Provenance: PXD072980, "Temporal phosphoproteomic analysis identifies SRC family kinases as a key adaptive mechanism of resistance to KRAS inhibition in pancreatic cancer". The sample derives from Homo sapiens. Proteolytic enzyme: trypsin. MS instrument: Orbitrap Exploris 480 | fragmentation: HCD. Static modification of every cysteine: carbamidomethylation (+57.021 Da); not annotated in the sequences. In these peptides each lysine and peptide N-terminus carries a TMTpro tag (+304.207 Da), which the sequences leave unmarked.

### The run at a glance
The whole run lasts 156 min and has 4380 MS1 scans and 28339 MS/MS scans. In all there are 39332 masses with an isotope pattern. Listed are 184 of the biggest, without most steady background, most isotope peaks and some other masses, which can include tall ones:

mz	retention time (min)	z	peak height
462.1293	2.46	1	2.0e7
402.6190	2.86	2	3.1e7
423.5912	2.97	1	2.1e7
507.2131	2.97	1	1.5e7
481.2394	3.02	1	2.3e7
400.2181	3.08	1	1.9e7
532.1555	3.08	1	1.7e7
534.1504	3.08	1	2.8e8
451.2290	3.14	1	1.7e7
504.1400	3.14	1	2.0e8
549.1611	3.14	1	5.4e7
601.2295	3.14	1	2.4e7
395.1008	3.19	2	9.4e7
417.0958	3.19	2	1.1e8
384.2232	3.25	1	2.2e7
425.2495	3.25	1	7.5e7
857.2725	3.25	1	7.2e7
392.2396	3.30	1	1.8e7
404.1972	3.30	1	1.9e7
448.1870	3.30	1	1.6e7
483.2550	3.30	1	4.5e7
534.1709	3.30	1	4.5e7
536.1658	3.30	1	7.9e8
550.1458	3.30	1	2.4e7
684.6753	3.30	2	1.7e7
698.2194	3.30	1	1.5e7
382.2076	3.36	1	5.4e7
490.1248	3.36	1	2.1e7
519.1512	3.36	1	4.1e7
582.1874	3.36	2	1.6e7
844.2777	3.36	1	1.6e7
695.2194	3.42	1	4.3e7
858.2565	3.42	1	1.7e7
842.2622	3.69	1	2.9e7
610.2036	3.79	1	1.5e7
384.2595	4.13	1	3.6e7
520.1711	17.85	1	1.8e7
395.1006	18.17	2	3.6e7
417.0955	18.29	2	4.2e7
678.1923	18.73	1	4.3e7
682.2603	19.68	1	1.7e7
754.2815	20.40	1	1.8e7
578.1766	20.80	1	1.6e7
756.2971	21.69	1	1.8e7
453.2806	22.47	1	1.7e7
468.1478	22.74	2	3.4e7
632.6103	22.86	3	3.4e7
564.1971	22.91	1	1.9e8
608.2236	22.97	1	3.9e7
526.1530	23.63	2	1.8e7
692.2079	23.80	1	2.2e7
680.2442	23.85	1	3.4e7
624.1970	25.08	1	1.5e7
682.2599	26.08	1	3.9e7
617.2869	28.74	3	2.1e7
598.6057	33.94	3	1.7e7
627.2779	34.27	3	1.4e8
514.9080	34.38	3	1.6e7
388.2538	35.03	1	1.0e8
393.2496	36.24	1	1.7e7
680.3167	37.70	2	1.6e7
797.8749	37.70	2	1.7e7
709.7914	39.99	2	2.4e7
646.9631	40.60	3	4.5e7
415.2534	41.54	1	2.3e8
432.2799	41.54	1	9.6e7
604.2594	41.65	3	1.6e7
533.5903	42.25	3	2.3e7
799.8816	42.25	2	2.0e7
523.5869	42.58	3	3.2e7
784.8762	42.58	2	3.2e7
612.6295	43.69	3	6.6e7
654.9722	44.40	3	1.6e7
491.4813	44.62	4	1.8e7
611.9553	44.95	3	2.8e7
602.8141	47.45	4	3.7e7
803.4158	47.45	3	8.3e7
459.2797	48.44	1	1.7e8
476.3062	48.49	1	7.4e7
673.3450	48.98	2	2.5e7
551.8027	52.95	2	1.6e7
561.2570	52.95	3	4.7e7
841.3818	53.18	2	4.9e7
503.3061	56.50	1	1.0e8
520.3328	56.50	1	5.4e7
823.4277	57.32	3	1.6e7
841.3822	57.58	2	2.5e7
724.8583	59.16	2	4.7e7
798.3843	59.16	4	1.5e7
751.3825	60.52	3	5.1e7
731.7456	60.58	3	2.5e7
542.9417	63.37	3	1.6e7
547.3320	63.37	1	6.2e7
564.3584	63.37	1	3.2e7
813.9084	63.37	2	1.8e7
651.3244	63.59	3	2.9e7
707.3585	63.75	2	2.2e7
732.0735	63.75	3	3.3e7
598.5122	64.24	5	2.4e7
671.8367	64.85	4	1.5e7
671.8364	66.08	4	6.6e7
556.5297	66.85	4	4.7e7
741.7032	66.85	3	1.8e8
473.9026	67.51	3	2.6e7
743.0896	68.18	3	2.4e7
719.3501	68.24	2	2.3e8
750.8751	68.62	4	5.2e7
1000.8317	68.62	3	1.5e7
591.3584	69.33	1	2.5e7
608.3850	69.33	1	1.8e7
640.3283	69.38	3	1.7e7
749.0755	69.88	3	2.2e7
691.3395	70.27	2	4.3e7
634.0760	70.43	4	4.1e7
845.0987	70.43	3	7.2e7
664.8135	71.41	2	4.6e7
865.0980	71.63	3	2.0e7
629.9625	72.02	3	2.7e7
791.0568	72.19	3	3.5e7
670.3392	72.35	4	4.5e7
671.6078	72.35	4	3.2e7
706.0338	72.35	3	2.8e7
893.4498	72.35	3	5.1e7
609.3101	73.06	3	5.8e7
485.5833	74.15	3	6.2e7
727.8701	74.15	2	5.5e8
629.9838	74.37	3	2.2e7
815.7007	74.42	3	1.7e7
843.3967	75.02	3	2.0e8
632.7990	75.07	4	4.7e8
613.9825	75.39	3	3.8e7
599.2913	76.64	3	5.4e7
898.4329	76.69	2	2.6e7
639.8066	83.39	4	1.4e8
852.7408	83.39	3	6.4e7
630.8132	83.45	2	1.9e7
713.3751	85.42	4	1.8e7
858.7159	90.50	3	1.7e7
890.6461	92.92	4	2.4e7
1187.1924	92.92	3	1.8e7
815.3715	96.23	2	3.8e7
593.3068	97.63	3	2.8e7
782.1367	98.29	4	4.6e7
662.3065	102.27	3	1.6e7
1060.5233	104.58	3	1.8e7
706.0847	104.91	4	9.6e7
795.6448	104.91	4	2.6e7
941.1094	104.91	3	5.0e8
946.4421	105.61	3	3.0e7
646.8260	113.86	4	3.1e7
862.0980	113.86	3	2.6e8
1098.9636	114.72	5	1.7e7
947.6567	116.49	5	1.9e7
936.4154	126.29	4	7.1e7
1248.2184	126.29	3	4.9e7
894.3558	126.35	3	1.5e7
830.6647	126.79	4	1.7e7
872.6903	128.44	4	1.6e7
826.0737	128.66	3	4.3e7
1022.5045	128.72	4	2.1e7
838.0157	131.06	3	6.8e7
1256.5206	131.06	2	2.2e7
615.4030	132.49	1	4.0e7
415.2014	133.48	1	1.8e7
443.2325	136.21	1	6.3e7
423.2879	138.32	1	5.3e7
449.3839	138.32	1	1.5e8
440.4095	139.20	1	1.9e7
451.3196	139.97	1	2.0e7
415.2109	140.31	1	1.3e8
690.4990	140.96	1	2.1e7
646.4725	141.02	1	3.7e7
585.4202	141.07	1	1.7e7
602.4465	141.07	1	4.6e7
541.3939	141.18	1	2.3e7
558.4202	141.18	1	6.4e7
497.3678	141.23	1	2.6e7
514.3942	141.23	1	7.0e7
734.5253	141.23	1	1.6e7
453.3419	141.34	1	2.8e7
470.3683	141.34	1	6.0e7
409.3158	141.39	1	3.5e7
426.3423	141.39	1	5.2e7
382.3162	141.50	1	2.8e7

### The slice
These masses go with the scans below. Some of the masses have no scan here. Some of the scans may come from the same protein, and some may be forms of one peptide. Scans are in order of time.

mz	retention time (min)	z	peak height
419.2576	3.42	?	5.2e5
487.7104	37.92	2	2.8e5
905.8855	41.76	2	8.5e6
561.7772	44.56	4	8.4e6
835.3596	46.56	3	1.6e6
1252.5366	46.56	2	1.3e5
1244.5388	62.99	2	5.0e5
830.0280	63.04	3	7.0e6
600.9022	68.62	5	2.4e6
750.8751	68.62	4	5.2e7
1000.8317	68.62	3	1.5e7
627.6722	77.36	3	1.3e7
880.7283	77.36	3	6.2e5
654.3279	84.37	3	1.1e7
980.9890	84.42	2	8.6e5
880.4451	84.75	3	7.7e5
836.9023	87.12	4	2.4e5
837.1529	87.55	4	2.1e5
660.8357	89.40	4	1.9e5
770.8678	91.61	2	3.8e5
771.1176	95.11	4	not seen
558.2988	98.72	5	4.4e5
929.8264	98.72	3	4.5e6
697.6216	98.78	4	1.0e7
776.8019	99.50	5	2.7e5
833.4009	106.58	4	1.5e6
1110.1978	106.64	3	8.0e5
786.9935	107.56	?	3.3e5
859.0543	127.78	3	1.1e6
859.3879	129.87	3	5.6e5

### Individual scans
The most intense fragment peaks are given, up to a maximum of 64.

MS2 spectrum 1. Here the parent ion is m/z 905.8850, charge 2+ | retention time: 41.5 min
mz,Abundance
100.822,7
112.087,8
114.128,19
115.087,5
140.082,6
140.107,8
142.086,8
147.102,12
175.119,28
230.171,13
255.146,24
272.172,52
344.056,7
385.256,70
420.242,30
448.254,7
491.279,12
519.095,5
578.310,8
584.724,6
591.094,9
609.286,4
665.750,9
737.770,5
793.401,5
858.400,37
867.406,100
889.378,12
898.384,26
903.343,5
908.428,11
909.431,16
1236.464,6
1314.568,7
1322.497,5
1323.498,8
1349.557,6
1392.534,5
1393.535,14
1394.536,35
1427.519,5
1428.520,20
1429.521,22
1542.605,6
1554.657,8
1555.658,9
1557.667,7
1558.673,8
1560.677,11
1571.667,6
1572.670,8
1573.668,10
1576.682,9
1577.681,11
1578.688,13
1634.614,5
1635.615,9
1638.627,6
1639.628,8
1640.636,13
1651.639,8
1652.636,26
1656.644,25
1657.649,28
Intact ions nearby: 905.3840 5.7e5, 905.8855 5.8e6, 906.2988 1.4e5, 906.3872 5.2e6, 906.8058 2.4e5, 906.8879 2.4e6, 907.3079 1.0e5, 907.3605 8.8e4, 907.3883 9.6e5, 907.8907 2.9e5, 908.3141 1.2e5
Peptide call: DASSQDCY(ph)DIPR
Match confidence: very strong
Ion assignments: 112.087 immonium R-NH3 | 175.119 y1 | 255.146 y2-NH3 | 272.172 y2 | 385.256 y3 | 420.242 b1 | 491.279 b2 | 519.095 int. DCY(ph) | 578.310 b3 | 793.401 b5 | 903.343 y6 | 908.428 b6

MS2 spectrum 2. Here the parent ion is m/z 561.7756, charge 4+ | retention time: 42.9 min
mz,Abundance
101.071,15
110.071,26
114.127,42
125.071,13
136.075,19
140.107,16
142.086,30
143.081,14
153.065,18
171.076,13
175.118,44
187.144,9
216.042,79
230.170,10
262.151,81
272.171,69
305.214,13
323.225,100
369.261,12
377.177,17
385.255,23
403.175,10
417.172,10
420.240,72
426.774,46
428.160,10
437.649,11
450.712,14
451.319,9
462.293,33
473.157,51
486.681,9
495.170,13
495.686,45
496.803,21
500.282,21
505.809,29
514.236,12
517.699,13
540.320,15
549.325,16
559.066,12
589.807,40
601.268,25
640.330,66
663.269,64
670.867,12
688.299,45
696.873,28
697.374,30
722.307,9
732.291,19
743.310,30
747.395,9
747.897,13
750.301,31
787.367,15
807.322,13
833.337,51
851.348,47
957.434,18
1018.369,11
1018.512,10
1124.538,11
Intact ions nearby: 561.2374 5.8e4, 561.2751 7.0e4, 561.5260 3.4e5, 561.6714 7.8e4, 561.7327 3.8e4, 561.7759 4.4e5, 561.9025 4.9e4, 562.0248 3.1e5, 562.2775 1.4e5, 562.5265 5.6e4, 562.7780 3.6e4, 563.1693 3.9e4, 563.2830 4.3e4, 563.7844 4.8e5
Peptide call: KDASSQDCY(ph)DIPR via the M+1 peak
Match confidence: very strong
Ion assignments: 101.071 immonium Q | 136.075 immonium Y | 175.118 y1 | 216.042 immonium Y(ph) | 272.171 y2 | 305.214 whole tag | 369.261 b1^2 | 385.255 y3 | 426.774 b2^2 | 462.293 b3^2 | 496.803 b4-H2O^2 | 500.282 y4 | 505.809 b4^2 | 540.320 b5-H2O^2 | 549.325 b5^2 | 670.867 b7^2 | 743.310 y5 | 1018.369 y7

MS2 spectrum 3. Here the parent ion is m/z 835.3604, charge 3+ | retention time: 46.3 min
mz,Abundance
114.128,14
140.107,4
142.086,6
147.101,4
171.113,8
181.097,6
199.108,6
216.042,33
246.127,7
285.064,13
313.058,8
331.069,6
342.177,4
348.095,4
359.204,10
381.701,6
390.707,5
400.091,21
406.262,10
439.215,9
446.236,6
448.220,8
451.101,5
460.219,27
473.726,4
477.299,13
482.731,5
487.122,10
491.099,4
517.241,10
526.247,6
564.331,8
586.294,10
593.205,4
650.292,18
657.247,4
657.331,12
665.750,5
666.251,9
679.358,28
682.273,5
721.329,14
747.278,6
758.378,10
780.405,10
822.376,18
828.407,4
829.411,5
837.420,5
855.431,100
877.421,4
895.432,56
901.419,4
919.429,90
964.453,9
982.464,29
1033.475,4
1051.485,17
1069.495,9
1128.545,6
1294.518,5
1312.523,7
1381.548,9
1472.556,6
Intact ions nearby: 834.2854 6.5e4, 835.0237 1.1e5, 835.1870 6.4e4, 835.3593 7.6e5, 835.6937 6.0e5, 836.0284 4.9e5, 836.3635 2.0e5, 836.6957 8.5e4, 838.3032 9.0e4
Peptide call: TASDTDSSY(ph)CIPTAGM(ox)SPSR
Match confidence: very strong
Ion assignments: 171.113 int. PT-CO | 181.097 int. PT-H2O | 199.108 int. PT | 216.042 immonium Y(ph) | 313.058 int. SY(ph)-H2O | 331.069 int. SY(ph) | 342.177 y3-NH3 | 359.204 y3 | 406.262 b1 | 446.236 y4 | 460.219 y9^2 | 477.299 b2 | 491.099 int. SY(ph)C | 564.331 b3 | 586.294 y6-CH4SO | 650.292 y6 | 657.331 y7-CH4SO | 679.358 b4 | 721.329 y7 | 758.378 y8-CH4SO | 780.405 b5 | 822.376 y8 | 855.431 y9-CH4SO | 877.421 b6-H2O | 895.432 b6 | 901.419 y9-H2O | 919.429 y9 | 964.453 b7-H2O | 982.464 b7 | 1051.485 b8-H2O | 1069.495 b8 | 1128.545 y11-CH4SO | 1294.518 b9-H2O | 1312.523 b9 | 1472.556 b10

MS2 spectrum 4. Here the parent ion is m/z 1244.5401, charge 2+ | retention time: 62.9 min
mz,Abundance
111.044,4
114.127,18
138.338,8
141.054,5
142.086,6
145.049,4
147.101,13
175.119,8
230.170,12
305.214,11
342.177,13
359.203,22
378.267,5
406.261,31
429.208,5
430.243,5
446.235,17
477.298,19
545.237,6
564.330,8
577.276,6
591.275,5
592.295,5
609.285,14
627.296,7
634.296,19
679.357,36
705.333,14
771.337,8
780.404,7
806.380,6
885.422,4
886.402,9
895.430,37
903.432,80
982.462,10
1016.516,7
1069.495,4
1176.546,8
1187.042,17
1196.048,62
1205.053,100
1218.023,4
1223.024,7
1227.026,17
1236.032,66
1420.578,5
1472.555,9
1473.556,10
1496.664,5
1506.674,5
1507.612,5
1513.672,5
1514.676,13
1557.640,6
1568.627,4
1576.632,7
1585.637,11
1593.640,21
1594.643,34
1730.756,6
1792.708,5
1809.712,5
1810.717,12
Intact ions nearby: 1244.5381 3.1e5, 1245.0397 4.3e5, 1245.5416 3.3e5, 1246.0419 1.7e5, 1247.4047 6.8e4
Against scan 3, this peptide measures about 15.99 Da lighter. Shared peaks include scan 3's b4, b5, b6, b7, b8, b10, y3 and y4. Moved by the same mass: that scan's y6 to 634.296, y7 to 705.333, y8 to 806.380, y9 to 903.432.
Peptide call: TASDTDSSY(ph)CIPTAGMSPSR
Match confidence: very strong
Ion assignments: 175.119 y1 | 305.214 whole tag | 342.177 y3-NH3 | 359.203 y3 | 378.267 a1 | 406.261 b1 | 429.208 y4-NH3 | 446.235 y4 | 477.298 b2 | 545.237 int. PTAGMS | 564.330 b3 | 577.276 y5 | 634.296 y6 | 679.357 b4 | 705.333 y7 | 780.404 b5 | 806.380 y8 | 885.422 y9-H2O | 886.402 y9-NH3 | 895.430 b6 | 903.432 y9 | 982.462 b7 | 1016.516 y10 | 1069.495 b8 | 1176.546 y11 | 1236.032 p-NH3^2 | 1472.555 b10 | 1473.556 b10 M+1 | 1557.640 a11 | 1585.637 b11 | 1593.640 y14 | 1594.643 y14 M+1 | 1809.712 y16

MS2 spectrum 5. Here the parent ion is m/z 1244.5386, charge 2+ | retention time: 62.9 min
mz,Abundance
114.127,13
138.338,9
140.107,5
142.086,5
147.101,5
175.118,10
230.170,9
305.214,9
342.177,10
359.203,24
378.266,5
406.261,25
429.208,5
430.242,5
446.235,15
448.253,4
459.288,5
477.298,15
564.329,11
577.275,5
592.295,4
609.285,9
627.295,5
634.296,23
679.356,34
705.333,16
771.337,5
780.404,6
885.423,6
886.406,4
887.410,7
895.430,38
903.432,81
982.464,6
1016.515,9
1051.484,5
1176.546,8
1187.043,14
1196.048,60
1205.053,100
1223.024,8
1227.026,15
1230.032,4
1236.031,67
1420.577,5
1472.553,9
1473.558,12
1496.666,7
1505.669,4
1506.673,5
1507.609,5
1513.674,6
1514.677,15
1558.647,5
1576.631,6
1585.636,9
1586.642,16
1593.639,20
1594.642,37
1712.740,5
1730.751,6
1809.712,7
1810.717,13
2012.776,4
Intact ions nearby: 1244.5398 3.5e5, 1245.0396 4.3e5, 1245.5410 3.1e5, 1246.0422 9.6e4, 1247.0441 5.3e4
The same precursor as scan 4 and at about the same time. Recurring here: scan 4's y5, y6, y7, y9, y10, y11, y14 and y16.
Peptide call: TASDTDSSY(ph)CIPTAGMSPSR
Match confidence: very strong
Ion assignments: 175.118 y1 | 305.214 whole tag | 342.177 y3-NH3 | 359.203 y3 | 378.266 a1 | 406.261 b1 | 429.208 y4-NH3 | 446.235 y4 | 459.288 b2-H2O | 477.298 b2 | 564.329 b3 | 577.275 y5 | 634.296 y6 | 679.356 b4 | 705.333 y7 | 780.404 b5 | 885.423 y9-H2O | 886.406 y9-NH3 | 895.430 b6 | 903.432 y9 | 982.464 b7 | 1016.515 y10 | 1051.484 b8-H2O | 1176.546 y11 | 1236.031 p-NH3^2 | 1472.553 b10 | 1473.558 b10 M+1 | 1585.636 b11 | 1586.642 b11 M+1 | 1593.639 y14 | 1594.642 y14 M+1 | 1809.712 y16 | 1810.717 y16 M+1

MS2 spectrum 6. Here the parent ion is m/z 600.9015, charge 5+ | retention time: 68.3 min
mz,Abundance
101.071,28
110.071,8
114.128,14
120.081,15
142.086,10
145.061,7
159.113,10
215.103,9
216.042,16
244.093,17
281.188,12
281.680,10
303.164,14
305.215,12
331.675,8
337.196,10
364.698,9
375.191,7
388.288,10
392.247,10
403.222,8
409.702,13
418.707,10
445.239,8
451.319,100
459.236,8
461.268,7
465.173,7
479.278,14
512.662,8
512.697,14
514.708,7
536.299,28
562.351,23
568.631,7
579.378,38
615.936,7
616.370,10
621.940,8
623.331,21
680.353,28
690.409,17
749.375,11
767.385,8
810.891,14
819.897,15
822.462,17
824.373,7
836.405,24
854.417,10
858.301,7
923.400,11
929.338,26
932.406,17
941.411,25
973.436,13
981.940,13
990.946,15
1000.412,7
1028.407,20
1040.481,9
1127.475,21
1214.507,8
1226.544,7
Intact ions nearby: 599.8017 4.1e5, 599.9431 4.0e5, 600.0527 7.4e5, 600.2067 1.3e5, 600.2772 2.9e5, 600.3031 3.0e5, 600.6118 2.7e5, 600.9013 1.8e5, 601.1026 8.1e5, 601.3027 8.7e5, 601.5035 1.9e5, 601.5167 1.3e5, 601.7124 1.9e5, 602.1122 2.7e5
Peptide call: SSGSGSSVADERVDY(ph)VVVDQQK
Match confidence: strong
Close rivals: SSGSGSS(ph)VADERVDYVVVDQQK - very weak
Ion assignments (top candidate): 101.071 immonium Q | 145.061 int. SG | 215.103 int. VD | 216.042 immonium Y(ph) | 244.093 int. DQ | 281.680 y2-NH3^2 | 305.215 whole tag | 392.247 b1 | 403.222 y4-NH3^2 | 451.319 y1 | 461.268 y5^2 | 479.278 b2 | 536.299 b3 | 562.351 y2-NH3 | 579.378 y2 | 623.331 b4 | 680.353 b5 | 690.409 y3-NH3 | 749.375 b6-H2O | 767.385 b6 | 810.891 b14-H2O^2 | 819.897 b14^2 | 822.462 y4 | 836.405 b7-H2O | 854.417 b7 | 932.406 b15-H2O^2 | 941.411 b15^2 | 981.940 b16-H2O^2 | 990.946 b16^2 | 1040.481 b17^2

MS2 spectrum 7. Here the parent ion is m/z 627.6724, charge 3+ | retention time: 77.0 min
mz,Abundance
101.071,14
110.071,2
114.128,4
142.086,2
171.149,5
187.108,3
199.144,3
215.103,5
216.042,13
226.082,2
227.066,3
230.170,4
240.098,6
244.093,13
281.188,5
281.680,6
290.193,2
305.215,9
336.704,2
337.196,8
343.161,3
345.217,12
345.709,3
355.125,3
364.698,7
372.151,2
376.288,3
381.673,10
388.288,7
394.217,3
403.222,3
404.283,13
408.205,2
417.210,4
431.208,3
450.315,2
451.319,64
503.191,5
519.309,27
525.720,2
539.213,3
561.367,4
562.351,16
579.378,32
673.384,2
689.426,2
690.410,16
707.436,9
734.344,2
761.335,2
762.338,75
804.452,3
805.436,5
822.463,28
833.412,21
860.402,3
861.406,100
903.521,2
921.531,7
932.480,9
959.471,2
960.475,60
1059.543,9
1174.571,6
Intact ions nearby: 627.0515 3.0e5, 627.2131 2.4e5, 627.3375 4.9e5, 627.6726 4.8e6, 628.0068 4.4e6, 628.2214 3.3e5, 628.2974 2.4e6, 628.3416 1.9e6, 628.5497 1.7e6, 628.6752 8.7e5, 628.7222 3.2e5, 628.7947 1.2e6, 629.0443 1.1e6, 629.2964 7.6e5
Against scan 6, this peptide measures about 1119.48 Da lighter. The peaks in common include scan 6's y1, y2 and y4.
Peptide call: VDY(ph)VVVDQQK
Match confidence: very strong
Ion assignments: 101.071 immonium Q | 171.149 int. VV-CO | 187.108 int. VD-CO | 199.144 int. VV | 215.103 int. VD | 216.042 immonium Y(ph) | 244.093 int. DQ | 281.680 y2-NH3^2 | 290.193 y2^2 | 305.215 whole tag | 343.161 int. VDQ | 345.709 y3-NH3^2 | 372.151 int. DQQ | 376.288 a1 | 403.222 y4-NH3^2 | 404.283 b1 | 451.319 y1 | 519.309 b2 | 561.367 y2-H2O | 562.351 y2-NH3 | 579.378 y2 | 689.426 y3-H2O | 690.410 y3-NH3 | 707.436 y3 | 734.344 a3 | 762.338 b3 | 804.452 y4-H2O | 805.436 y4-NH3 | 822.463 y4 | 833.412 a4 | 861.406 b4 | 903.521 y5-H2O | 921.531 y5 | 932.480 a5 | 960.475 b5 | 1059.543 b6 | 1174.571 b7

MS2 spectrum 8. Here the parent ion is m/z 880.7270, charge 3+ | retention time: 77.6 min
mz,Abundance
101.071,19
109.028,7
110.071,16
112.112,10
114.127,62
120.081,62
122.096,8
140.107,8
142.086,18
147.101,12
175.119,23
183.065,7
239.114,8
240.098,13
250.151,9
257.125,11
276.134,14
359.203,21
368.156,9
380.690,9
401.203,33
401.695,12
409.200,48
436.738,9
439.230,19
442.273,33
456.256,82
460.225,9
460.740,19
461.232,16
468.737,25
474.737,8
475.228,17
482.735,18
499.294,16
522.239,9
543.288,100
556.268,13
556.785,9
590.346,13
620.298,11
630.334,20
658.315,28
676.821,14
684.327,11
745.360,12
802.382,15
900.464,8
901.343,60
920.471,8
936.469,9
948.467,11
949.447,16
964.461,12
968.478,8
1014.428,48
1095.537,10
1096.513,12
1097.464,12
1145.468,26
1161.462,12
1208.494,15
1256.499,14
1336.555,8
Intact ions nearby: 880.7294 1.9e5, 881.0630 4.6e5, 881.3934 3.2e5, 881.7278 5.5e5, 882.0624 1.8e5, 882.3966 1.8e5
Peptide call: HGM(ox)NGFFQQQMIY(ph)DSPPSR
Match confidence: very strong
Ion assignments: 101.071 immonium Q | 110.071 immonium H | 120.081 immonium F | 175.119 y1 | 250.151 b2^2 | 257.125 int. QQ | 276.134 int. FQ | 359.203 y3 | 380.690 b4^2 | 409.200 b5^2 | 439.230 y4-NH3 | 442.273 b1 | 456.256 y4 | 482.735 b6^2 | 499.294 b2 | 543.288 y5 | 556.268 b7^2 | 620.298 b8^2 | 658.315 y6 | 684.327 b9^2 | 900.464 b6-CH4SO | 901.343 y7 | 936.469 a6 | 964.461 b6 | 1014.428 y8 | 1145.468 y9 | 1256.499 y10-NH3

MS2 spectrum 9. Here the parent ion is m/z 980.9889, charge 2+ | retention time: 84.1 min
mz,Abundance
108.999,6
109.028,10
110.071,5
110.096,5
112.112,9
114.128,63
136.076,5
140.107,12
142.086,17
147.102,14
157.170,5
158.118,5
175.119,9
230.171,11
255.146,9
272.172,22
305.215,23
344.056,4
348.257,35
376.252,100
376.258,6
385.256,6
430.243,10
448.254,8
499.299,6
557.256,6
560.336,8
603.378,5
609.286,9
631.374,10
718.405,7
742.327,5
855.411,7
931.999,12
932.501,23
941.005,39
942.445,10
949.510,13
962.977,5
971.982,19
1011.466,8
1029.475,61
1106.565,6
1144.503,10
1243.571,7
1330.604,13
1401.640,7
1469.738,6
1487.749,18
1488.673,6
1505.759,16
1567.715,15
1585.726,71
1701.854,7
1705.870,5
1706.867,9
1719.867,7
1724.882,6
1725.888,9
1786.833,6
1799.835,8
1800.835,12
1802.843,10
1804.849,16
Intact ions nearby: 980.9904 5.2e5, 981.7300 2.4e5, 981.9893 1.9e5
Peptide call: APSASVDSSLY(ph)NLPR
Match confidence: very strong
Ion assignments: 136.076 immonium Y | 175.119 y1 | 255.146 y2-NH3 | 272.172 y2 | 305.215 whole tag | 348.257 a1 | 376.252 b1 | 385.256 y3 | 499.299 y4 | 557.256 int. PSASVD | 560.336 b3 | 603.378 a4 | 631.374 b4 | 718.405 b5 | 742.327 y5 | 855.411 y6 | 931.999 p-H3PO4^2 | 932.501 b7 | 942.445 y7 | 971.982 p-H2O^2 | 1011.466 y8-H2O | 1029.475 y8 | 1106.565 b9 | 1144.503 y9 | 1243.571 y10 | 1330.604 y11 | 1401.640 y12 | 1488.673 y13 | 1567.715 y14-H2O | 1585.726 y14

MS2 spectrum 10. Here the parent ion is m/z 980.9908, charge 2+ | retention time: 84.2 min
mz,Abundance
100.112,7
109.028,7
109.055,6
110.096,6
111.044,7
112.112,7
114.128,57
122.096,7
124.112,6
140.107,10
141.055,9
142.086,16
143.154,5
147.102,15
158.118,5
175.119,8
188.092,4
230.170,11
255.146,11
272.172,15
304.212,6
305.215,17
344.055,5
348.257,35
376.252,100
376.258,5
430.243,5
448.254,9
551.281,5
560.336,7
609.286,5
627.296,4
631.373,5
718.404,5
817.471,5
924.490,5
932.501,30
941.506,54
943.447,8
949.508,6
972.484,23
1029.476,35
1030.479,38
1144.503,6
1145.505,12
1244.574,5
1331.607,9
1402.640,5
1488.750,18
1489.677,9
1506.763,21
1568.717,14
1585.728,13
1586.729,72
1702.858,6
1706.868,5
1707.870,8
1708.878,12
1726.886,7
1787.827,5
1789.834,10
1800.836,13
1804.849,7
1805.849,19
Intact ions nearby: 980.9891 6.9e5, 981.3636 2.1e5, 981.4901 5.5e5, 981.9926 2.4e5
The same precursor as scan 9 and at about the same time. The peaks in common include that scan's b4, b5, b7, y1, y2, y8, y9 and y14.
Peptide call: APSASVDSSLY(ph)NLPR
Match confidence: very strong
Ion assignments: 175.119 y1 | 255.146 y2-NH3 | 272.172 y2 | 305.215 whole tag | 348.257 a1 | 376.252 b1 | 560.336 b3 | 631.373 b4 | 718.404 b5 | 817.471 b6 | 932.501 b7 | 972.484 p-NH3^2 | 1029.476 y8 | 1030.479 y8 M+1 | 1144.503 y9 | 1585.728 y14

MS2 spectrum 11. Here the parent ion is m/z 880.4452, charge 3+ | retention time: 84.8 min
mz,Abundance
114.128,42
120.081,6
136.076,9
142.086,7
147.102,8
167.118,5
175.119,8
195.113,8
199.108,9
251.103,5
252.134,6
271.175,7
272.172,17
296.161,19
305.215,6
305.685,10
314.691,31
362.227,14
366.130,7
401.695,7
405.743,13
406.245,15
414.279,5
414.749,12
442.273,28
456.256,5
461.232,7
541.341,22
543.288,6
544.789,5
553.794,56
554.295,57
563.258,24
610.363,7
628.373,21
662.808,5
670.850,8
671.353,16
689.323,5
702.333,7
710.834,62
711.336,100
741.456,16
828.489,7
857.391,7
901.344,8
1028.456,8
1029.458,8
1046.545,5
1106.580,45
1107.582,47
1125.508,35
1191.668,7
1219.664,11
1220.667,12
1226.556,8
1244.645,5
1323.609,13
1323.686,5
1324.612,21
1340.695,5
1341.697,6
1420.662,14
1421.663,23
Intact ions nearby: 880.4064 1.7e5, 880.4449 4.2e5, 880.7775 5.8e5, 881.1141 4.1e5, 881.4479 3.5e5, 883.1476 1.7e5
Peptide call: HVSISYDIPPTPGNTY(ph)QIPR
Match confidence: very strong
Ion assignments: 136.076 immonium Y | 167.118 int. PP-CO | 175.119 y1 | 195.113 int. PP | 199.108 int. PT | 251.103 int. SY | 271.175 b2^2 | 272.172 y2 | 296.161 int. PPT | 305.215 whole tag | 305.685 b3-H2O^2 | 314.691 b3^2 | 362.227 b4-H2O^2 | 366.130 int. SYD | 405.743 b5-H2O^2 | 414.279 a1 | 414.749 b5^2 | 442.273 b1 | 541.341 b2 | 544.789 b7-H2O^2 | 553.794 b7^2 | 554.295 b7^2 M+1 | 563.258 y9^2 | 610.363 b3-H2O | 628.373 b3 | 710.834 y12^2 | 711.336 y12^2 M+1 | 741.456 b4 | 828.489 b5 | 857.391 y6 | 1028.456 y8 | 1029.458 y8 M+1 | 1106.580 b7 | 1107.582 b7 M+1 | 1125.508 y9 | 1191.668 a8 | 1219.664 b8 | 1220.667 b8 M+1 | 1226.556 y10 | 1323.609 y11 | 1324.612 y11 M+1 | 1420.662 y12 | 1421.663 y12 M+1

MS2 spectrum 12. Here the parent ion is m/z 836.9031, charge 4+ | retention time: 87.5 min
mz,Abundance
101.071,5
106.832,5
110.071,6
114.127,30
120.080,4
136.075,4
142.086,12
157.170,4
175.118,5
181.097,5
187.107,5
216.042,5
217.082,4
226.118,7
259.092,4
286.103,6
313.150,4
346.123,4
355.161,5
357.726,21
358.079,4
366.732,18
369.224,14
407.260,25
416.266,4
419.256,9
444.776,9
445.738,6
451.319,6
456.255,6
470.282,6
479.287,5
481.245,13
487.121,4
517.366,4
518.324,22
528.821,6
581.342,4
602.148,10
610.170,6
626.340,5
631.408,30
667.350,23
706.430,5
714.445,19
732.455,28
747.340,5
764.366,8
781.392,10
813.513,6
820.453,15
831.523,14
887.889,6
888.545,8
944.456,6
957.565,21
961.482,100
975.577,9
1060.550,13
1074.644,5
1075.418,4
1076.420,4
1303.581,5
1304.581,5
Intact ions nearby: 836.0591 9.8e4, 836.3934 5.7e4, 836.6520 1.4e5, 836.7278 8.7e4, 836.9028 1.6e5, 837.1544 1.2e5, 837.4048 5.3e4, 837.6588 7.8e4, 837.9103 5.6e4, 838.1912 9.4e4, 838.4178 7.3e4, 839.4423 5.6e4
Peptide call: NVLTVGSVSSEELDENY(ph)VPM(ox)NPNSPPR
Match confidence: moderate
Ion assignments: 136.075 immonium Y | 175.118 y1 | 216.042 immonium Y(ph) | 346.123 int. SEE | 369.224 y3 | 419.256 b1 | 456.255 y4 | 487.121 int. ENY(ph) | 518.324 b2 | 602.148 int. DENY(ph) | 631.408 b3 | 667.350 y6 | 714.445 b4-H2O | 732.455 b4 | 764.366 y7-NH3 | 781.392 y7 | 813.513 b5-H2O | 831.523 b5 | 888.545 b6 | 957.565 b7-H2O | 961.482 y9-CH4SO | 975.577 b7 | 1060.550 y10-CH4SO | 1074.644 b8 | 1303.581 y11-CH4SO | 1304.581 y11-CH4SO M+1

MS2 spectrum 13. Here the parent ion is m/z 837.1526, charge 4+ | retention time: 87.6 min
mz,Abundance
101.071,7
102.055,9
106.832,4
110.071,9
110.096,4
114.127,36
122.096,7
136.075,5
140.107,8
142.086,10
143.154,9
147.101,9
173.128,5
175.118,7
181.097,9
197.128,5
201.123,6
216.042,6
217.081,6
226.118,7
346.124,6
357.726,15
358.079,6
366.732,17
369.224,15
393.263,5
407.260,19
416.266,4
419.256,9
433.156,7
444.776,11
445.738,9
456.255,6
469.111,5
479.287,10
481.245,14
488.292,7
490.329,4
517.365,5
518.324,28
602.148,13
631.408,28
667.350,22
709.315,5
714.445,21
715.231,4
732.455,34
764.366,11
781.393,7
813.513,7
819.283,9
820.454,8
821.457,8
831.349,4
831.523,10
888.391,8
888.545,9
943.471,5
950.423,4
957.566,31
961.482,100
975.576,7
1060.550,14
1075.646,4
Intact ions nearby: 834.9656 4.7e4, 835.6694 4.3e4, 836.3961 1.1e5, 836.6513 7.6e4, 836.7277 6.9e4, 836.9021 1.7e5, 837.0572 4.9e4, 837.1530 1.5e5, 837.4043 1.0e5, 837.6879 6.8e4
Peptide call: NVLTVGSVSSEELDENY(ph)VPM(ox)NPNSPPR via the M+1 peak
Match confidence: strong
Ion assignments: 102.055 immonium E | 136.075 immonium Y | 175.118 y1 | 216.042 immonium Y(ph) | 346.124 int. SEE | 369.224 y3 | 419.256 b1 | 433.156 int. SSEE | 456.255 y4 | 490.329 a2 | 518.324 b2 | 602.148 int. DENY(ph) | 631.408 b3 | 667.350 y6 | 714.445 b4-H2O | 732.455 b4 | 764.366 y7-NH3 | 781.393 y7 | 813.513 b5-H2O | 831.523 b5 | 888.545 b6 | 957.566 b7-H2O | 961.482 y9-CH4SO | 975.576 b7 | 1060.550 y10-CH4SO

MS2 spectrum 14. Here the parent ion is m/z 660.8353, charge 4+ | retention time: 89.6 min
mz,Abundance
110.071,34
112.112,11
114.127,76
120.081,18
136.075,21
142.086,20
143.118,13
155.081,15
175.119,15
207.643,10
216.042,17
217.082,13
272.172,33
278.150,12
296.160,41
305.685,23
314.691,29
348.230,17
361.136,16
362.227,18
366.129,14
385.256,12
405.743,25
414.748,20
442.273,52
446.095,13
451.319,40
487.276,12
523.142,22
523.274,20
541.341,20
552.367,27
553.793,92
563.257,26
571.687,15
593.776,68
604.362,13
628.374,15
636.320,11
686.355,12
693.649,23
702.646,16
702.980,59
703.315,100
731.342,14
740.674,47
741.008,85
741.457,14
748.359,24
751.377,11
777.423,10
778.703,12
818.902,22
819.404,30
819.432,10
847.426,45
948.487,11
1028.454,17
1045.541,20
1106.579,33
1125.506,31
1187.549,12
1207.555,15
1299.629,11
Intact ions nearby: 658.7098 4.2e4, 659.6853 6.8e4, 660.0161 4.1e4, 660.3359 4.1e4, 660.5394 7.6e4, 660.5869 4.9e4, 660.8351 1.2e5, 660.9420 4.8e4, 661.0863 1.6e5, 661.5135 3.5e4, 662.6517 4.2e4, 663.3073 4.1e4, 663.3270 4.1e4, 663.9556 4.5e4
Peptide call: HVSISY(ph)DIPPTPGNTYQIPR via the M+1 peak
Match confidence: strong
Close rivals: HVSISYDIPPTPGNTY(ph)QIPR via the M+1 peak - very weak
Ion assignments (top candidate): 110.071 immonium H | 136.075 immonium Y | 175.119 y1 | 216.042 immonium Y(ph) | 272.172 y2 | 278.150 int. PPT-H2O | 296.160 int. PPT | 305.685 b3-H2O^2 | 314.691 b3^2 | 362.227 b4-H2O^2 | 385.256 y3 | 405.743 b5-H2O^2 | 414.748 b5^2 | 442.273 b1 | 446.095 int. SY(ph)D | 523.274 y9^2 | 541.341 b2 | 593.776 b7^2 | 628.374 b3 | 741.457 b4 | 777.423 y6 | 948.487 y8 | 1045.541 y9 | 1299.629 b8

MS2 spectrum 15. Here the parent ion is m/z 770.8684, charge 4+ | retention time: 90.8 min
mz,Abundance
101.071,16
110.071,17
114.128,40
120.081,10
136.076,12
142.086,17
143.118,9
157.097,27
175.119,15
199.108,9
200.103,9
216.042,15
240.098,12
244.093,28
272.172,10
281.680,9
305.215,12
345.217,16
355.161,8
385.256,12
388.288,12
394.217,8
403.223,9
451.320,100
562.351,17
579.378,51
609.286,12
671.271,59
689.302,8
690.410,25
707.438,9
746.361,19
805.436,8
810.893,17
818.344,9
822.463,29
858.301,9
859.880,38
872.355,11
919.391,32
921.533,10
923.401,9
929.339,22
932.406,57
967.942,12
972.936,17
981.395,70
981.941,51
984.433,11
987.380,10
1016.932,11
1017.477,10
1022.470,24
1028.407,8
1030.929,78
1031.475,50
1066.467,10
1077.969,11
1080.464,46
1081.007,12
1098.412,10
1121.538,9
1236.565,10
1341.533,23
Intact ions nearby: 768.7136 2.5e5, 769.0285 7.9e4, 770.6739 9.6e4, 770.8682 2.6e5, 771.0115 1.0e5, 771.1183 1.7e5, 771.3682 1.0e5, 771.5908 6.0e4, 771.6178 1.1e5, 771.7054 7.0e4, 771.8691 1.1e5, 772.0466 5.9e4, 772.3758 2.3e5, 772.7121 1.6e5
Peptide call: SS(ph)GSGSSVADERVDY(ph)VVVDQQK
Match confidence: very weak
Close rivals: S(ph)SGSGSSVADERVDY(ph)VVVDQQK - very weak; SSGS(ph)GSSVADERVDY(ph)VVVDQQK - very weak; SSGSGS(ph)SVADERVDY(ph)VVVDQQK - very weak
Ion assignments (top candidate): 101.071 immonium Q | 136.076 immonium Y | 216.042 immonium Y(ph) | 244.093 int. DQ | 281.680 y2-NH3^2 | 305.215 whole tag | 403.223 y4-NH3^2 | 451.320 y1 | 562.351 y2-NH3 | 579.378 y2 | 690.410 y3-NH3 | 707.438 y3 | 805.436 y4-NH3 | 810.893 b14-H3PO4^2 | 822.463 y4 | 859.880 b14^2 | 921.533 y5 | 932.406 b15-H3PO4^2 | 981.395 b15^2 | 981.941 b16-H3PO4^2 | 1030.929 b16^2 | 1031.475 b17-H3PO4^2 | 1080.464 b17^2 | 1081.007 b18-H3PO4^2 | 1121.538 b10-H3PO4

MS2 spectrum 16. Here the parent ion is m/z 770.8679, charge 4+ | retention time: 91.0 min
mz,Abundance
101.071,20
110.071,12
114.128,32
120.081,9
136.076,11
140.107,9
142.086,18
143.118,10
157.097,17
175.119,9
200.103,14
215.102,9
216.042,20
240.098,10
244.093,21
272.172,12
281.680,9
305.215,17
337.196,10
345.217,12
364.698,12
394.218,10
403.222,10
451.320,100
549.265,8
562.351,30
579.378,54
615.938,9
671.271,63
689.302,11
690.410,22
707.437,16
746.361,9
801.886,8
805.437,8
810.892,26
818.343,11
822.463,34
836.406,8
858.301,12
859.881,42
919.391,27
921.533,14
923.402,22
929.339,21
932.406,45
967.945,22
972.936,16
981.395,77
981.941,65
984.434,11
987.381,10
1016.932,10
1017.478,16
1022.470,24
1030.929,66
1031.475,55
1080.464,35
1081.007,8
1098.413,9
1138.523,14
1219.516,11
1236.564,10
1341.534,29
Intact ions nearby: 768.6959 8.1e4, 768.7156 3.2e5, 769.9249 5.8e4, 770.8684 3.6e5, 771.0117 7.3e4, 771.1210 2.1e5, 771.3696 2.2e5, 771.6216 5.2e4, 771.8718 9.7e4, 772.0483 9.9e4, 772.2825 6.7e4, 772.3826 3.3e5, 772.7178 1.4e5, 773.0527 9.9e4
Peptide call: SS(ph)GSGSSVADERVDY(ph)VVVDQQK
Match confidence: very weak
Close rivals: S(ph)SGSGSSVADERVDY(ph)VVVDQQK - very weak; SSGS(ph)GSSVADERVDY(ph)VVVDQQK - very weak; SSGSGS(ph)SVADERVDY(ph)VVVDQQK - very weak
Ion assignments (top candidate): 101.071 immonium Q | 136.076 immonium Y | 215.102 int. VD | 216.042 immonium Y(ph) | 244.093 int. DQ | 281.680 y2-NH3^2 | 305.215 whole tag | 403.222 y4-NH3^2 | 451.320 y1 | 562.351 y2-NH3 | 579.378 y2 | 690.410 y3-NH3 | 707.437 y3 | 805.437 y4-NH3 | 810.892 b14-H3PO4^2 | 822.463 y4 | 836.406 b7-H3PO4 | 859.881 b14^2 | 921.533 y5 | 932.406 b15-H3PO4^2 | 981.395 b15^2 | 981.941 b16-H3PO4^2 | 1030.929 b16^2 | 1031.475 b17-H3PO4^2 | 1080.464 b17^2 | 1081.007 b18-H3PO4^2 | 1138.523 b19-H3PO4^2 | 1219.516 b10

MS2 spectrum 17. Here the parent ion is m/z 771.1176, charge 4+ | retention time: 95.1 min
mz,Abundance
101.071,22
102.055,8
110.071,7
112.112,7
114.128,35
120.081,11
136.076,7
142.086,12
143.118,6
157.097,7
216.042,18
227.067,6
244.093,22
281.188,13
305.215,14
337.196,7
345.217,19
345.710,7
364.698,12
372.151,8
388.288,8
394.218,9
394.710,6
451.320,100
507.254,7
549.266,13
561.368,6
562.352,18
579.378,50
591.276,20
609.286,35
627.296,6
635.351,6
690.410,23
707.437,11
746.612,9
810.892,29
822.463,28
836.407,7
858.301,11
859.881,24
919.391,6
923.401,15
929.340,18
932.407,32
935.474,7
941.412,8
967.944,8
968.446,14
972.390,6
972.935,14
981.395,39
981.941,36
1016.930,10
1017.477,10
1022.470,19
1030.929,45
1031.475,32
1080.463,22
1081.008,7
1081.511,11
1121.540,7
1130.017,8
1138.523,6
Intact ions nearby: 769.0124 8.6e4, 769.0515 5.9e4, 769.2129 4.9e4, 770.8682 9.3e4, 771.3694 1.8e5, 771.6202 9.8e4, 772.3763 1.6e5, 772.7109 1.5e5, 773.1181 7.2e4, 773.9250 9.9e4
Peptide call: SS(ph)GSGSSVADERVDY(ph)VVVDQQK via the M+1 peak
Match confidence: very weak
Close rivals: SSGS(ph)GSSVADERVDY(ph)VVVDQQK via the M+1 peak - very weak; S(ph)SGSGSSVADERVDY(ph)VVVDQQK via the M+1 peak - very weak; SSGSGS(ph)SVADERVDY(ph)VVVDQQK via the M+1 peak - very weak
Ion assignments (top candidate): 101.071 immonium Q | 102.055 immonium E | 136.076 immonium Y | 216.042 immonium Y(ph) | 244.093 int. DQ | 305.215 whole tag | 345.710 y3-NH3^2 | 372.151 int. DQQ | 451.320 y1 | 561.368 y2-H2O | 562.352 y2-NH3 | 579.378 y2 | 690.410 y3-NH3 | 707.437 y3 | 810.892 b14-H3PO4^2 | 822.463 y4 | 836.407 b7-H3PO4 | 859.881 b14^2 | 932.407 b15-H3PO4^2 | 935.474 b8-H3PO4 | 972.390 b15-H2O^2 | 981.395 b15^2 | 981.941 b16-H3PO4^2 | 1030.929 b16^2 | 1031.475 b17-H3PO4^2 | 1080.463 b17^2 | 1081.008 b18-H3PO4^2 | 1081.511 b18-H3PO4^2 M+1 | 1121.540 b10-H3PO4 | 1138.523 b19-H3PO4^2

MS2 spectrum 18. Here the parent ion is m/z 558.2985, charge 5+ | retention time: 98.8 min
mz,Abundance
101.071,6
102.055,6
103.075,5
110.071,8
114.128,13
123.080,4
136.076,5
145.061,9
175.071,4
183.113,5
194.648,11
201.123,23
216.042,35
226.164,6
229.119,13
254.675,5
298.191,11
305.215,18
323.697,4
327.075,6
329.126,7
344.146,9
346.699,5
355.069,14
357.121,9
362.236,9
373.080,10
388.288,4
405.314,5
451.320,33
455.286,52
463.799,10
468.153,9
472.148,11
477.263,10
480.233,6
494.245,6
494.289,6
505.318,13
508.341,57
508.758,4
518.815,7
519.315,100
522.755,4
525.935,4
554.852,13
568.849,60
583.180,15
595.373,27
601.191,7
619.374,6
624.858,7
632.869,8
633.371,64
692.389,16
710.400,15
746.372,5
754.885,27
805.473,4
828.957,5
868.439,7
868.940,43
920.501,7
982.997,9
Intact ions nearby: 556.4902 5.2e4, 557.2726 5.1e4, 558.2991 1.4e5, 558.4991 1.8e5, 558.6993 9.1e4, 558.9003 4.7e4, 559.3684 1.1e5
Peptide call: GDKQVEY(ph)LDLDLDSGK
Match confidence: very strong
Ion assignments: 101.071 immonium Q | 102.055 immonium E | 136.076 immonium Y | 145.061 int. SG | 201.123 int. VE-CO | 216.042 immonium Y(ph) | 226.164 y1^2 | 229.119 int. VE | 254.675 y2^2 | 298.191 y3^2 | 305.215 whole tag | 329.126 int. Y(ph)L-CO | 344.146 int. DLD | 346.699 y4-H2O^2 | 355.069 int. EY(ph)-H2O | 357.121 int. Y(ph)L | 362.236 b1 | 373.080 int. EY(ph) | 451.320 y1 | 455.286 b3^2 | 472.148 int. VEY(ph) | 477.263 b2 | 508.341 y2 | 519.315 b4^2 | 568.849 b5^2 | 595.373 y3 | 601.191 int. EY(ph)LD | 624.858 b6-NH3^2 | 633.371 b6^2 | 692.389 y4-H2O | 710.400 y4 | 746.372 b7-NH3^2 | 754.885 b7^2 | 805.473 y5-H2O | 868.940 b9^2 | 920.501 y6-H2O | 982.997 b11^2

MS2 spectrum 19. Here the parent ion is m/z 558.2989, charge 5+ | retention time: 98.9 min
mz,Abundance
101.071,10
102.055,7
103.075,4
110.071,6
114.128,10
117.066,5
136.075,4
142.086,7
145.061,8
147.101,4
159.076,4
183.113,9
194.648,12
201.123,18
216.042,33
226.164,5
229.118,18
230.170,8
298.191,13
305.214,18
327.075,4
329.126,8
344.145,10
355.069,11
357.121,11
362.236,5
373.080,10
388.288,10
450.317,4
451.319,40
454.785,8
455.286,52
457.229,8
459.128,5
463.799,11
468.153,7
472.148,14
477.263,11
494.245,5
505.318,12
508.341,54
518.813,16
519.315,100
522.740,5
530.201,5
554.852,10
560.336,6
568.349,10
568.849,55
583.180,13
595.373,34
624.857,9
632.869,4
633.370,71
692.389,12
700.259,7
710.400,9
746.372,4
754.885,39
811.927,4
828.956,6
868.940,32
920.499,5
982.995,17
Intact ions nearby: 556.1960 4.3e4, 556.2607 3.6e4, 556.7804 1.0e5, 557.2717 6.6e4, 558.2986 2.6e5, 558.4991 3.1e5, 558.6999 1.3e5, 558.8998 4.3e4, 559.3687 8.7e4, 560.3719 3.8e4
Same precursor as scan 18 and at about the same time. Recurring here: that scan's b9^2, b11^2, y1, y1^2, y2, y3, y3^2 and y4.
Peptide call: GDKQVEY(ph)LDLDLDSGK
Match confidence: very strong
Ion assignments: 101.071 immonium Q | 102.055 immonium E | 117.066 int. SG-CO | 136.075 immonium Y | 145.061 int. SG | 201.123 int. VE-CO | 216.042 immonium Y(ph) | 226.164 y1^2 | 229.118 int. VE | 298.191 y3^2 | 305.214 whole tag | 329.126 int. Y(ph)L-CO | 344.145 int. DLD | 355.069 int. EY(ph)-H2O | 357.121 int. Y(ph)L | 362.236 b1 | 373.080 int. EY(ph) | 451.319 y1 | 455.286 b3^2 | 457.229 int. LDLD | 472.148 int. VEY(ph) | 477.263 b2 | 508.341 y2 | 519.315 b4^2 | 560.336 b5-NH3^2 | 568.849 b5^2 | 595.373 y3 | 624.857 b6-NH3^2 | 633.370 b6^2 | 692.389 y4-H2O | 710.400 y4 | 746.372 b7-NH3^2 | 754.885 b7^2 | 868.940 b9^2 | 920.499 y6-H2O | 982.995 b11^2

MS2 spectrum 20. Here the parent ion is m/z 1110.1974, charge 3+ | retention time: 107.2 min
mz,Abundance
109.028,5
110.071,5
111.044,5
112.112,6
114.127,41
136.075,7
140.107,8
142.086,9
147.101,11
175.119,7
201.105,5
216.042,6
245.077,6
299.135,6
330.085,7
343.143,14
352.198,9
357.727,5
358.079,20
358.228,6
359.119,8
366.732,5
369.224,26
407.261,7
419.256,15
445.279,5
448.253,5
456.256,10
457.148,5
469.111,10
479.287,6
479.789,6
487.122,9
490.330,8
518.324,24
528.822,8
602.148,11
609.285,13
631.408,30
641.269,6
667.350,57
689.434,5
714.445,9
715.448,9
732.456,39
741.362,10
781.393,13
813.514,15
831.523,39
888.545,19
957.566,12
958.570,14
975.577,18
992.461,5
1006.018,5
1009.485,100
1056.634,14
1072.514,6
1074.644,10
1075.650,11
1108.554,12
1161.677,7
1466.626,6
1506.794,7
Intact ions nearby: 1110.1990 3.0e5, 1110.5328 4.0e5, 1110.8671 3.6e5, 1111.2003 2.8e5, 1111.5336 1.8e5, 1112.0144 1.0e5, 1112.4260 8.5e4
Peptide call: NVLTVGSVSSEELDENY(ph)VPMNPNSPPR
Match confidence: very strong
Ion assignments: 136.075 immonium Y | 175.119 y1 | 216.042 immonium Y(ph) | 245.077 int. DE | 299.135 int. PNS | 330.085 int. NY(ph)-CO | 343.143 int. PMN | 352.198 y3-NH3 | 358.079 int. NY(ph) | 359.119 int. DEN | 369.224 y3 | 419.256 b1 | 456.256 y4 | 457.148 int. NY(ph)V | 469.111 int. ENY(ph)-H2O | 487.122 int. ENY(ph) | 490.330 a2 | 518.324 b2 | 602.148 int. DENY(ph) | 631.408 b3 | 641.269 int. PMNPNS | 667.350 y6 | 714.445 b4-H2O | 732.456 b4 | 781.393 y7 | 813.514 b5-H2O | 831.523 b5 | 888.545 b6 | 957.566 b7-H2O | 958.570 b7-H2O M+1 | 975.577 b7 | 992.461 y9-NH3 | 1009.485 y9 | 1056.634 b8-H2O | 1074.644 b8 | 1075.650 b8 M+1 | 1108.554 y10 | 1161.677 b9 | 1506.794 b12

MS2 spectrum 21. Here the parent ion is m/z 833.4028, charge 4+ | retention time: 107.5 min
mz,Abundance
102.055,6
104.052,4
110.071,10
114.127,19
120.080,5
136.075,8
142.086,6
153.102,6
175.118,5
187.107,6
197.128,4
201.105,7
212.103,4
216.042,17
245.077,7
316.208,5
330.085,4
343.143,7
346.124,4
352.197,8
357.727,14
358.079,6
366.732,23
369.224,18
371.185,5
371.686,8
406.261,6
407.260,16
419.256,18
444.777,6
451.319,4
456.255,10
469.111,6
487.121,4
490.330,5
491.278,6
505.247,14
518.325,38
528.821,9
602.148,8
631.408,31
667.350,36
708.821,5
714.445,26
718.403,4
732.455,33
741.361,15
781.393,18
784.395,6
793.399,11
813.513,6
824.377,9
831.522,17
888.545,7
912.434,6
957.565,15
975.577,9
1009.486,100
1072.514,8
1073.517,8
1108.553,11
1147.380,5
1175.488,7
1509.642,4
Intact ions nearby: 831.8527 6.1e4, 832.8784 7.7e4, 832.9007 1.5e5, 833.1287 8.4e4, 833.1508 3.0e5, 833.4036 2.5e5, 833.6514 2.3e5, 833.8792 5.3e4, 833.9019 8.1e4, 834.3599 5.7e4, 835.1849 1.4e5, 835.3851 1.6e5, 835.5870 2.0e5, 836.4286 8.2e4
Peptide call: NVLTVGSVSSEELDENY(ph)VPMNPNSPPR via the M+2 peak
Match confidence: weak
Close rivals: NVLTVGSVS(ph)SEELDENYVPMNPNSPPR via the M+2 peak - very weak; NVLTVGSVSS(ph)EELDENYVPMNPNSPPR via the M+2 peak - very weak; NVLTVGS(ph)VSSEELDENYVPMNPNSPPR via the M+2 peak - very weak
Ion assignments (top candidate): 102.055 immonium E | 104.052 immonium M | 136.075 immonium Y | 175.118 y1 | 187.107 int. SV | 197.128 int. VP | 212.103 int. NP | 216.042 immonium Y(ph) | 245.077 int. DE | 330.085 int. NY(ph)-CO | 343.143 int. PMN | 346.124 int. SEE | 352.197 y3-NH3 | 358.079 int. NY(ph) | 369.224 y3 | 419.256 b1 | 456.255 y4 | 469.111 int. ENY(ph)-H2O | 487.121 int. ENY(ph) | 490.330 a2 | 505.247 y9^2 | 518.325 b2 | 602.148 int. DENY(ph) | 631.408 b3 | 667.350 y6 | 714.445 b4-H2O | 732.455 b4 | 781.393 y7 | 813.513 b5-H2O | 831.522 b5 | 888.545 b6 | 912.434 y8 | 957.565 b7-H2O | 975.577 b7 | 1009.486 y9 | 1108.553 y10

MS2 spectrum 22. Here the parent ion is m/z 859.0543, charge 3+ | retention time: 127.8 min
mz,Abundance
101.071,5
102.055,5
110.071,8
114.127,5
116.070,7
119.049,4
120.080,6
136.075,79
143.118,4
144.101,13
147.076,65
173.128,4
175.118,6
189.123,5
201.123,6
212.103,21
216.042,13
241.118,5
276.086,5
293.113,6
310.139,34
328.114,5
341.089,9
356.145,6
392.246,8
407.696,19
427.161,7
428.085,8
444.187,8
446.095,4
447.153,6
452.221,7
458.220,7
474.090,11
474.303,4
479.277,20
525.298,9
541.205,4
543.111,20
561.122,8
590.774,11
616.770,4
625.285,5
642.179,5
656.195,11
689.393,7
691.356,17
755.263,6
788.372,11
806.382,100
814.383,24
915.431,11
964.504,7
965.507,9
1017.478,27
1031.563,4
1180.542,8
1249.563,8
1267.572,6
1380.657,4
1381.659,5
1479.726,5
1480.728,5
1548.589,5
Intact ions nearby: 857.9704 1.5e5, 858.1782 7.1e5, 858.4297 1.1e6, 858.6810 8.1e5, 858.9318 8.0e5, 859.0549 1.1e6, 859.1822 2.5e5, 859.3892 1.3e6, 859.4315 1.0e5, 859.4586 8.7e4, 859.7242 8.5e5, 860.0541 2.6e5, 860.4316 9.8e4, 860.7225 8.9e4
Peptide call: SSPDDPNYSLVDDY(ph)SLLYQ
Match confidence: strong
Close rivals: SSPDDPNYSLVDDYS(ph)LLYQ - very weak
Ion assignments (top candidate): 101.071 immonium Q | 136.075 immonium Y | 147.076 y1 | 173.128 int. SL-CO | 201.123 int. SL | 212.103 int. PN | 216.042 immonium Y(ph) | 293.113 y2-NH3 | 310.139 y2 | 328.114 int. PDD | 392.246 b1 | 428.085 int. DY(ph)S-H2O | 446.095 int. DY(ph)S | 474.090 int. DDY(ph) | 479.277 b2 | 561.122 int. DDY(ph)S | 691.356 b4 | 788.372 b5-H2O | 806.382 b5 | 1017.478 b7 | 1180.542 b8 | 1249.563 b9-H2O | 1267.572 b9 | 1380.657 b10 | 1381.659 b10 M+1 | 1479.726 b11 | 1480.728 b11 M+1

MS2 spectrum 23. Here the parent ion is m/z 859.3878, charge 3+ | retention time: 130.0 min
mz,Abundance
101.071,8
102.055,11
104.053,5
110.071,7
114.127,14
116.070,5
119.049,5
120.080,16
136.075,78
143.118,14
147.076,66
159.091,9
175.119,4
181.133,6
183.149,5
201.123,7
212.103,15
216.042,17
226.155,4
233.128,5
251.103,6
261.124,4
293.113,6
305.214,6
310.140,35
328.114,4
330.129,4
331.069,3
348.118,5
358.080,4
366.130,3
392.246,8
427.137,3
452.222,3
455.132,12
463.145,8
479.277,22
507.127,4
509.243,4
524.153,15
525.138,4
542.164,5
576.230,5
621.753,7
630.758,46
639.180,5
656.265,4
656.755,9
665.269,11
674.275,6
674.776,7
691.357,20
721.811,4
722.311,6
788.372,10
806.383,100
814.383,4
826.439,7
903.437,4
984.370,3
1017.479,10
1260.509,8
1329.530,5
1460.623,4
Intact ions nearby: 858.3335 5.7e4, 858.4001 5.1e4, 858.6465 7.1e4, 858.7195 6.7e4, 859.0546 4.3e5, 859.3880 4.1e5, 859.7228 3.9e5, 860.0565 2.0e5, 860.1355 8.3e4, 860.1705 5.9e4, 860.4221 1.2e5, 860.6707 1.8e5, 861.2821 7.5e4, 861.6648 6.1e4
Peptide call: SSPDDPNY(ph)SLVDDYSLLYQ via the M+1 peak
Match confidence: very strong
Ion assignments: 101.071 immonium Q | 136.075 immonium Y | 147.076 y1 | 201.123 int. SL | 212.103 int. PN | 216.042 immonium Y(ph) | 251.103 int. YS | 293.113 y2-NH3 | 305.214 whole tag | 310.140 y2 | 328.114 int. PDD | 330.129 int. VDD | 331.069 int. Y(ph)S | 348.118 int. DYS-H2O | 358.080 int. NY(ph) | 366.130 int. DYS | 392.246 b1 | 455.132 int. PNY(ph) | 479.277 b2 | 542.164 int. PNY(ph)S | 691.357 b4 | 788.372 b5-H2O | 806.383 b5 | 903.437 b6 | 1017.479 b7 | 1260.509 b8 | 1329.530 b9-H2O | 1460.623 b10

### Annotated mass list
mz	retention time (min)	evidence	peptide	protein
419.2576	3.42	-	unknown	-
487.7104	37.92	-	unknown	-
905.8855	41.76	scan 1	DASSQDCY(ph)DIPR	GAB1
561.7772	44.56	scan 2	KDASSQDCY(ph)DIPR via the M+1 peak	GAB1
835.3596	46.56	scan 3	TASDTDSSY(ph)CIPTAGM(ox)SPSR	GAB1
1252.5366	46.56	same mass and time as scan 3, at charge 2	TASDTDSSY(ph)CIPTAGM(ox)SPSR	GAB1
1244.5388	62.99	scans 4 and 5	TASDTDSSY(ph)CIPTAGMSPSR	GAB1
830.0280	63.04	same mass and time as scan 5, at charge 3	TASDTDSSY(ph)CIPTAGMSPSR	GAB1
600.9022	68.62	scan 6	SSGSGSSVADERVDY(ph)VVVDQQK (site uncertain)	GAB1
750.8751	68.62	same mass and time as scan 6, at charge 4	SSGSGSSVADERVDY(ph)VVVDQQK (site uncertain)	GAB1
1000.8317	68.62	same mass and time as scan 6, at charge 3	SSGSGSSVADERVDY(ph)VVVDQQK (site uncertain)	GAB1
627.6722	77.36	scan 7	VDY(ph)VVVDQQK	GAB1
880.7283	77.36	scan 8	HGM(ox)NGFFQQQMIY(ph)DSPPSR	GAB1
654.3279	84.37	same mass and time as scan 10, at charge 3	APSASVDSSLY(ph)NLPR	GAB1
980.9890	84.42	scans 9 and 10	APSASVDSSLY(ph)NLPR	GAB1
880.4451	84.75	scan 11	HVSISYDIPPTPGNTY(ph)QIPR	GAB1
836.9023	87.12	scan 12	NVLTVGSVSSEELDENY(ph)VPM(ox)NPNSPPR (uncertain)	GAB1, if the peptide is right
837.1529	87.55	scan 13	NVLTVGSVSSEELDENY(ph)VPM(ox)NPNSPPR via the M+1 peak	GAB1
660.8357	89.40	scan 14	HVSISY(ph)DIPPTPGNTYQIPR via the M+1 peak (site uncertain)	GAB1
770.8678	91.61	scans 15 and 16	SS(ph)GSGSSVADERVDY(ph)VVVDQQK (site uncertain)	GAB1
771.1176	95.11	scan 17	SS(ph)GSGSSVADERVDY(ph)VVVDQQK via the M+1 peak (site uncertain)	GAB1
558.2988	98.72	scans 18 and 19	GDKQVEY(ph)LDLDLDSGK	GAB1
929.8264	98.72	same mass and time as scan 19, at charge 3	GDKQVEY(ph)LDLDLDSGK	GAB1
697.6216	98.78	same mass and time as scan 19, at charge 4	GDKQVEY(ph)LDLDLDSGK	GAB1
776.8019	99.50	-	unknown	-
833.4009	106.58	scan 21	NVLTVGSVSSEELDENY(ph)VPMNPNSPPR via the M+2 peak (site uncertain)	GAB1
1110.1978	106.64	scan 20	NVLTVGSVSSEELDENY(ph)VPMNPNSPPR	GAB1
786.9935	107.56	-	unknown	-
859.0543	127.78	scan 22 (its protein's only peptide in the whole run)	SSPDDPNYSLVDDY(ph)SLLYQ (site uncertain)	PSTPIP2 (rests on one peptide)
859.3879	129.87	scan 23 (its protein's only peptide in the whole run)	SSPDDPNY(ph)SLVDDYSLLYQ via the M+1 peak	PSTPIP2 (rests on one peptide)

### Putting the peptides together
- Scans 1, 2, 3, 4, 5, 6, 7, 8, 9, 10, 11, 13, 14, 15, 16, 17, 18, 19, 20 and 21: 10 peptides of GRB2-associated-binding protein 1 (GAB1, Q13480). These scans cover residues 230-263, 302-321, 365-384, 398-410, 431-457, 621-636 and 645-666 of its 694 residues. Scan 12 may belong here too.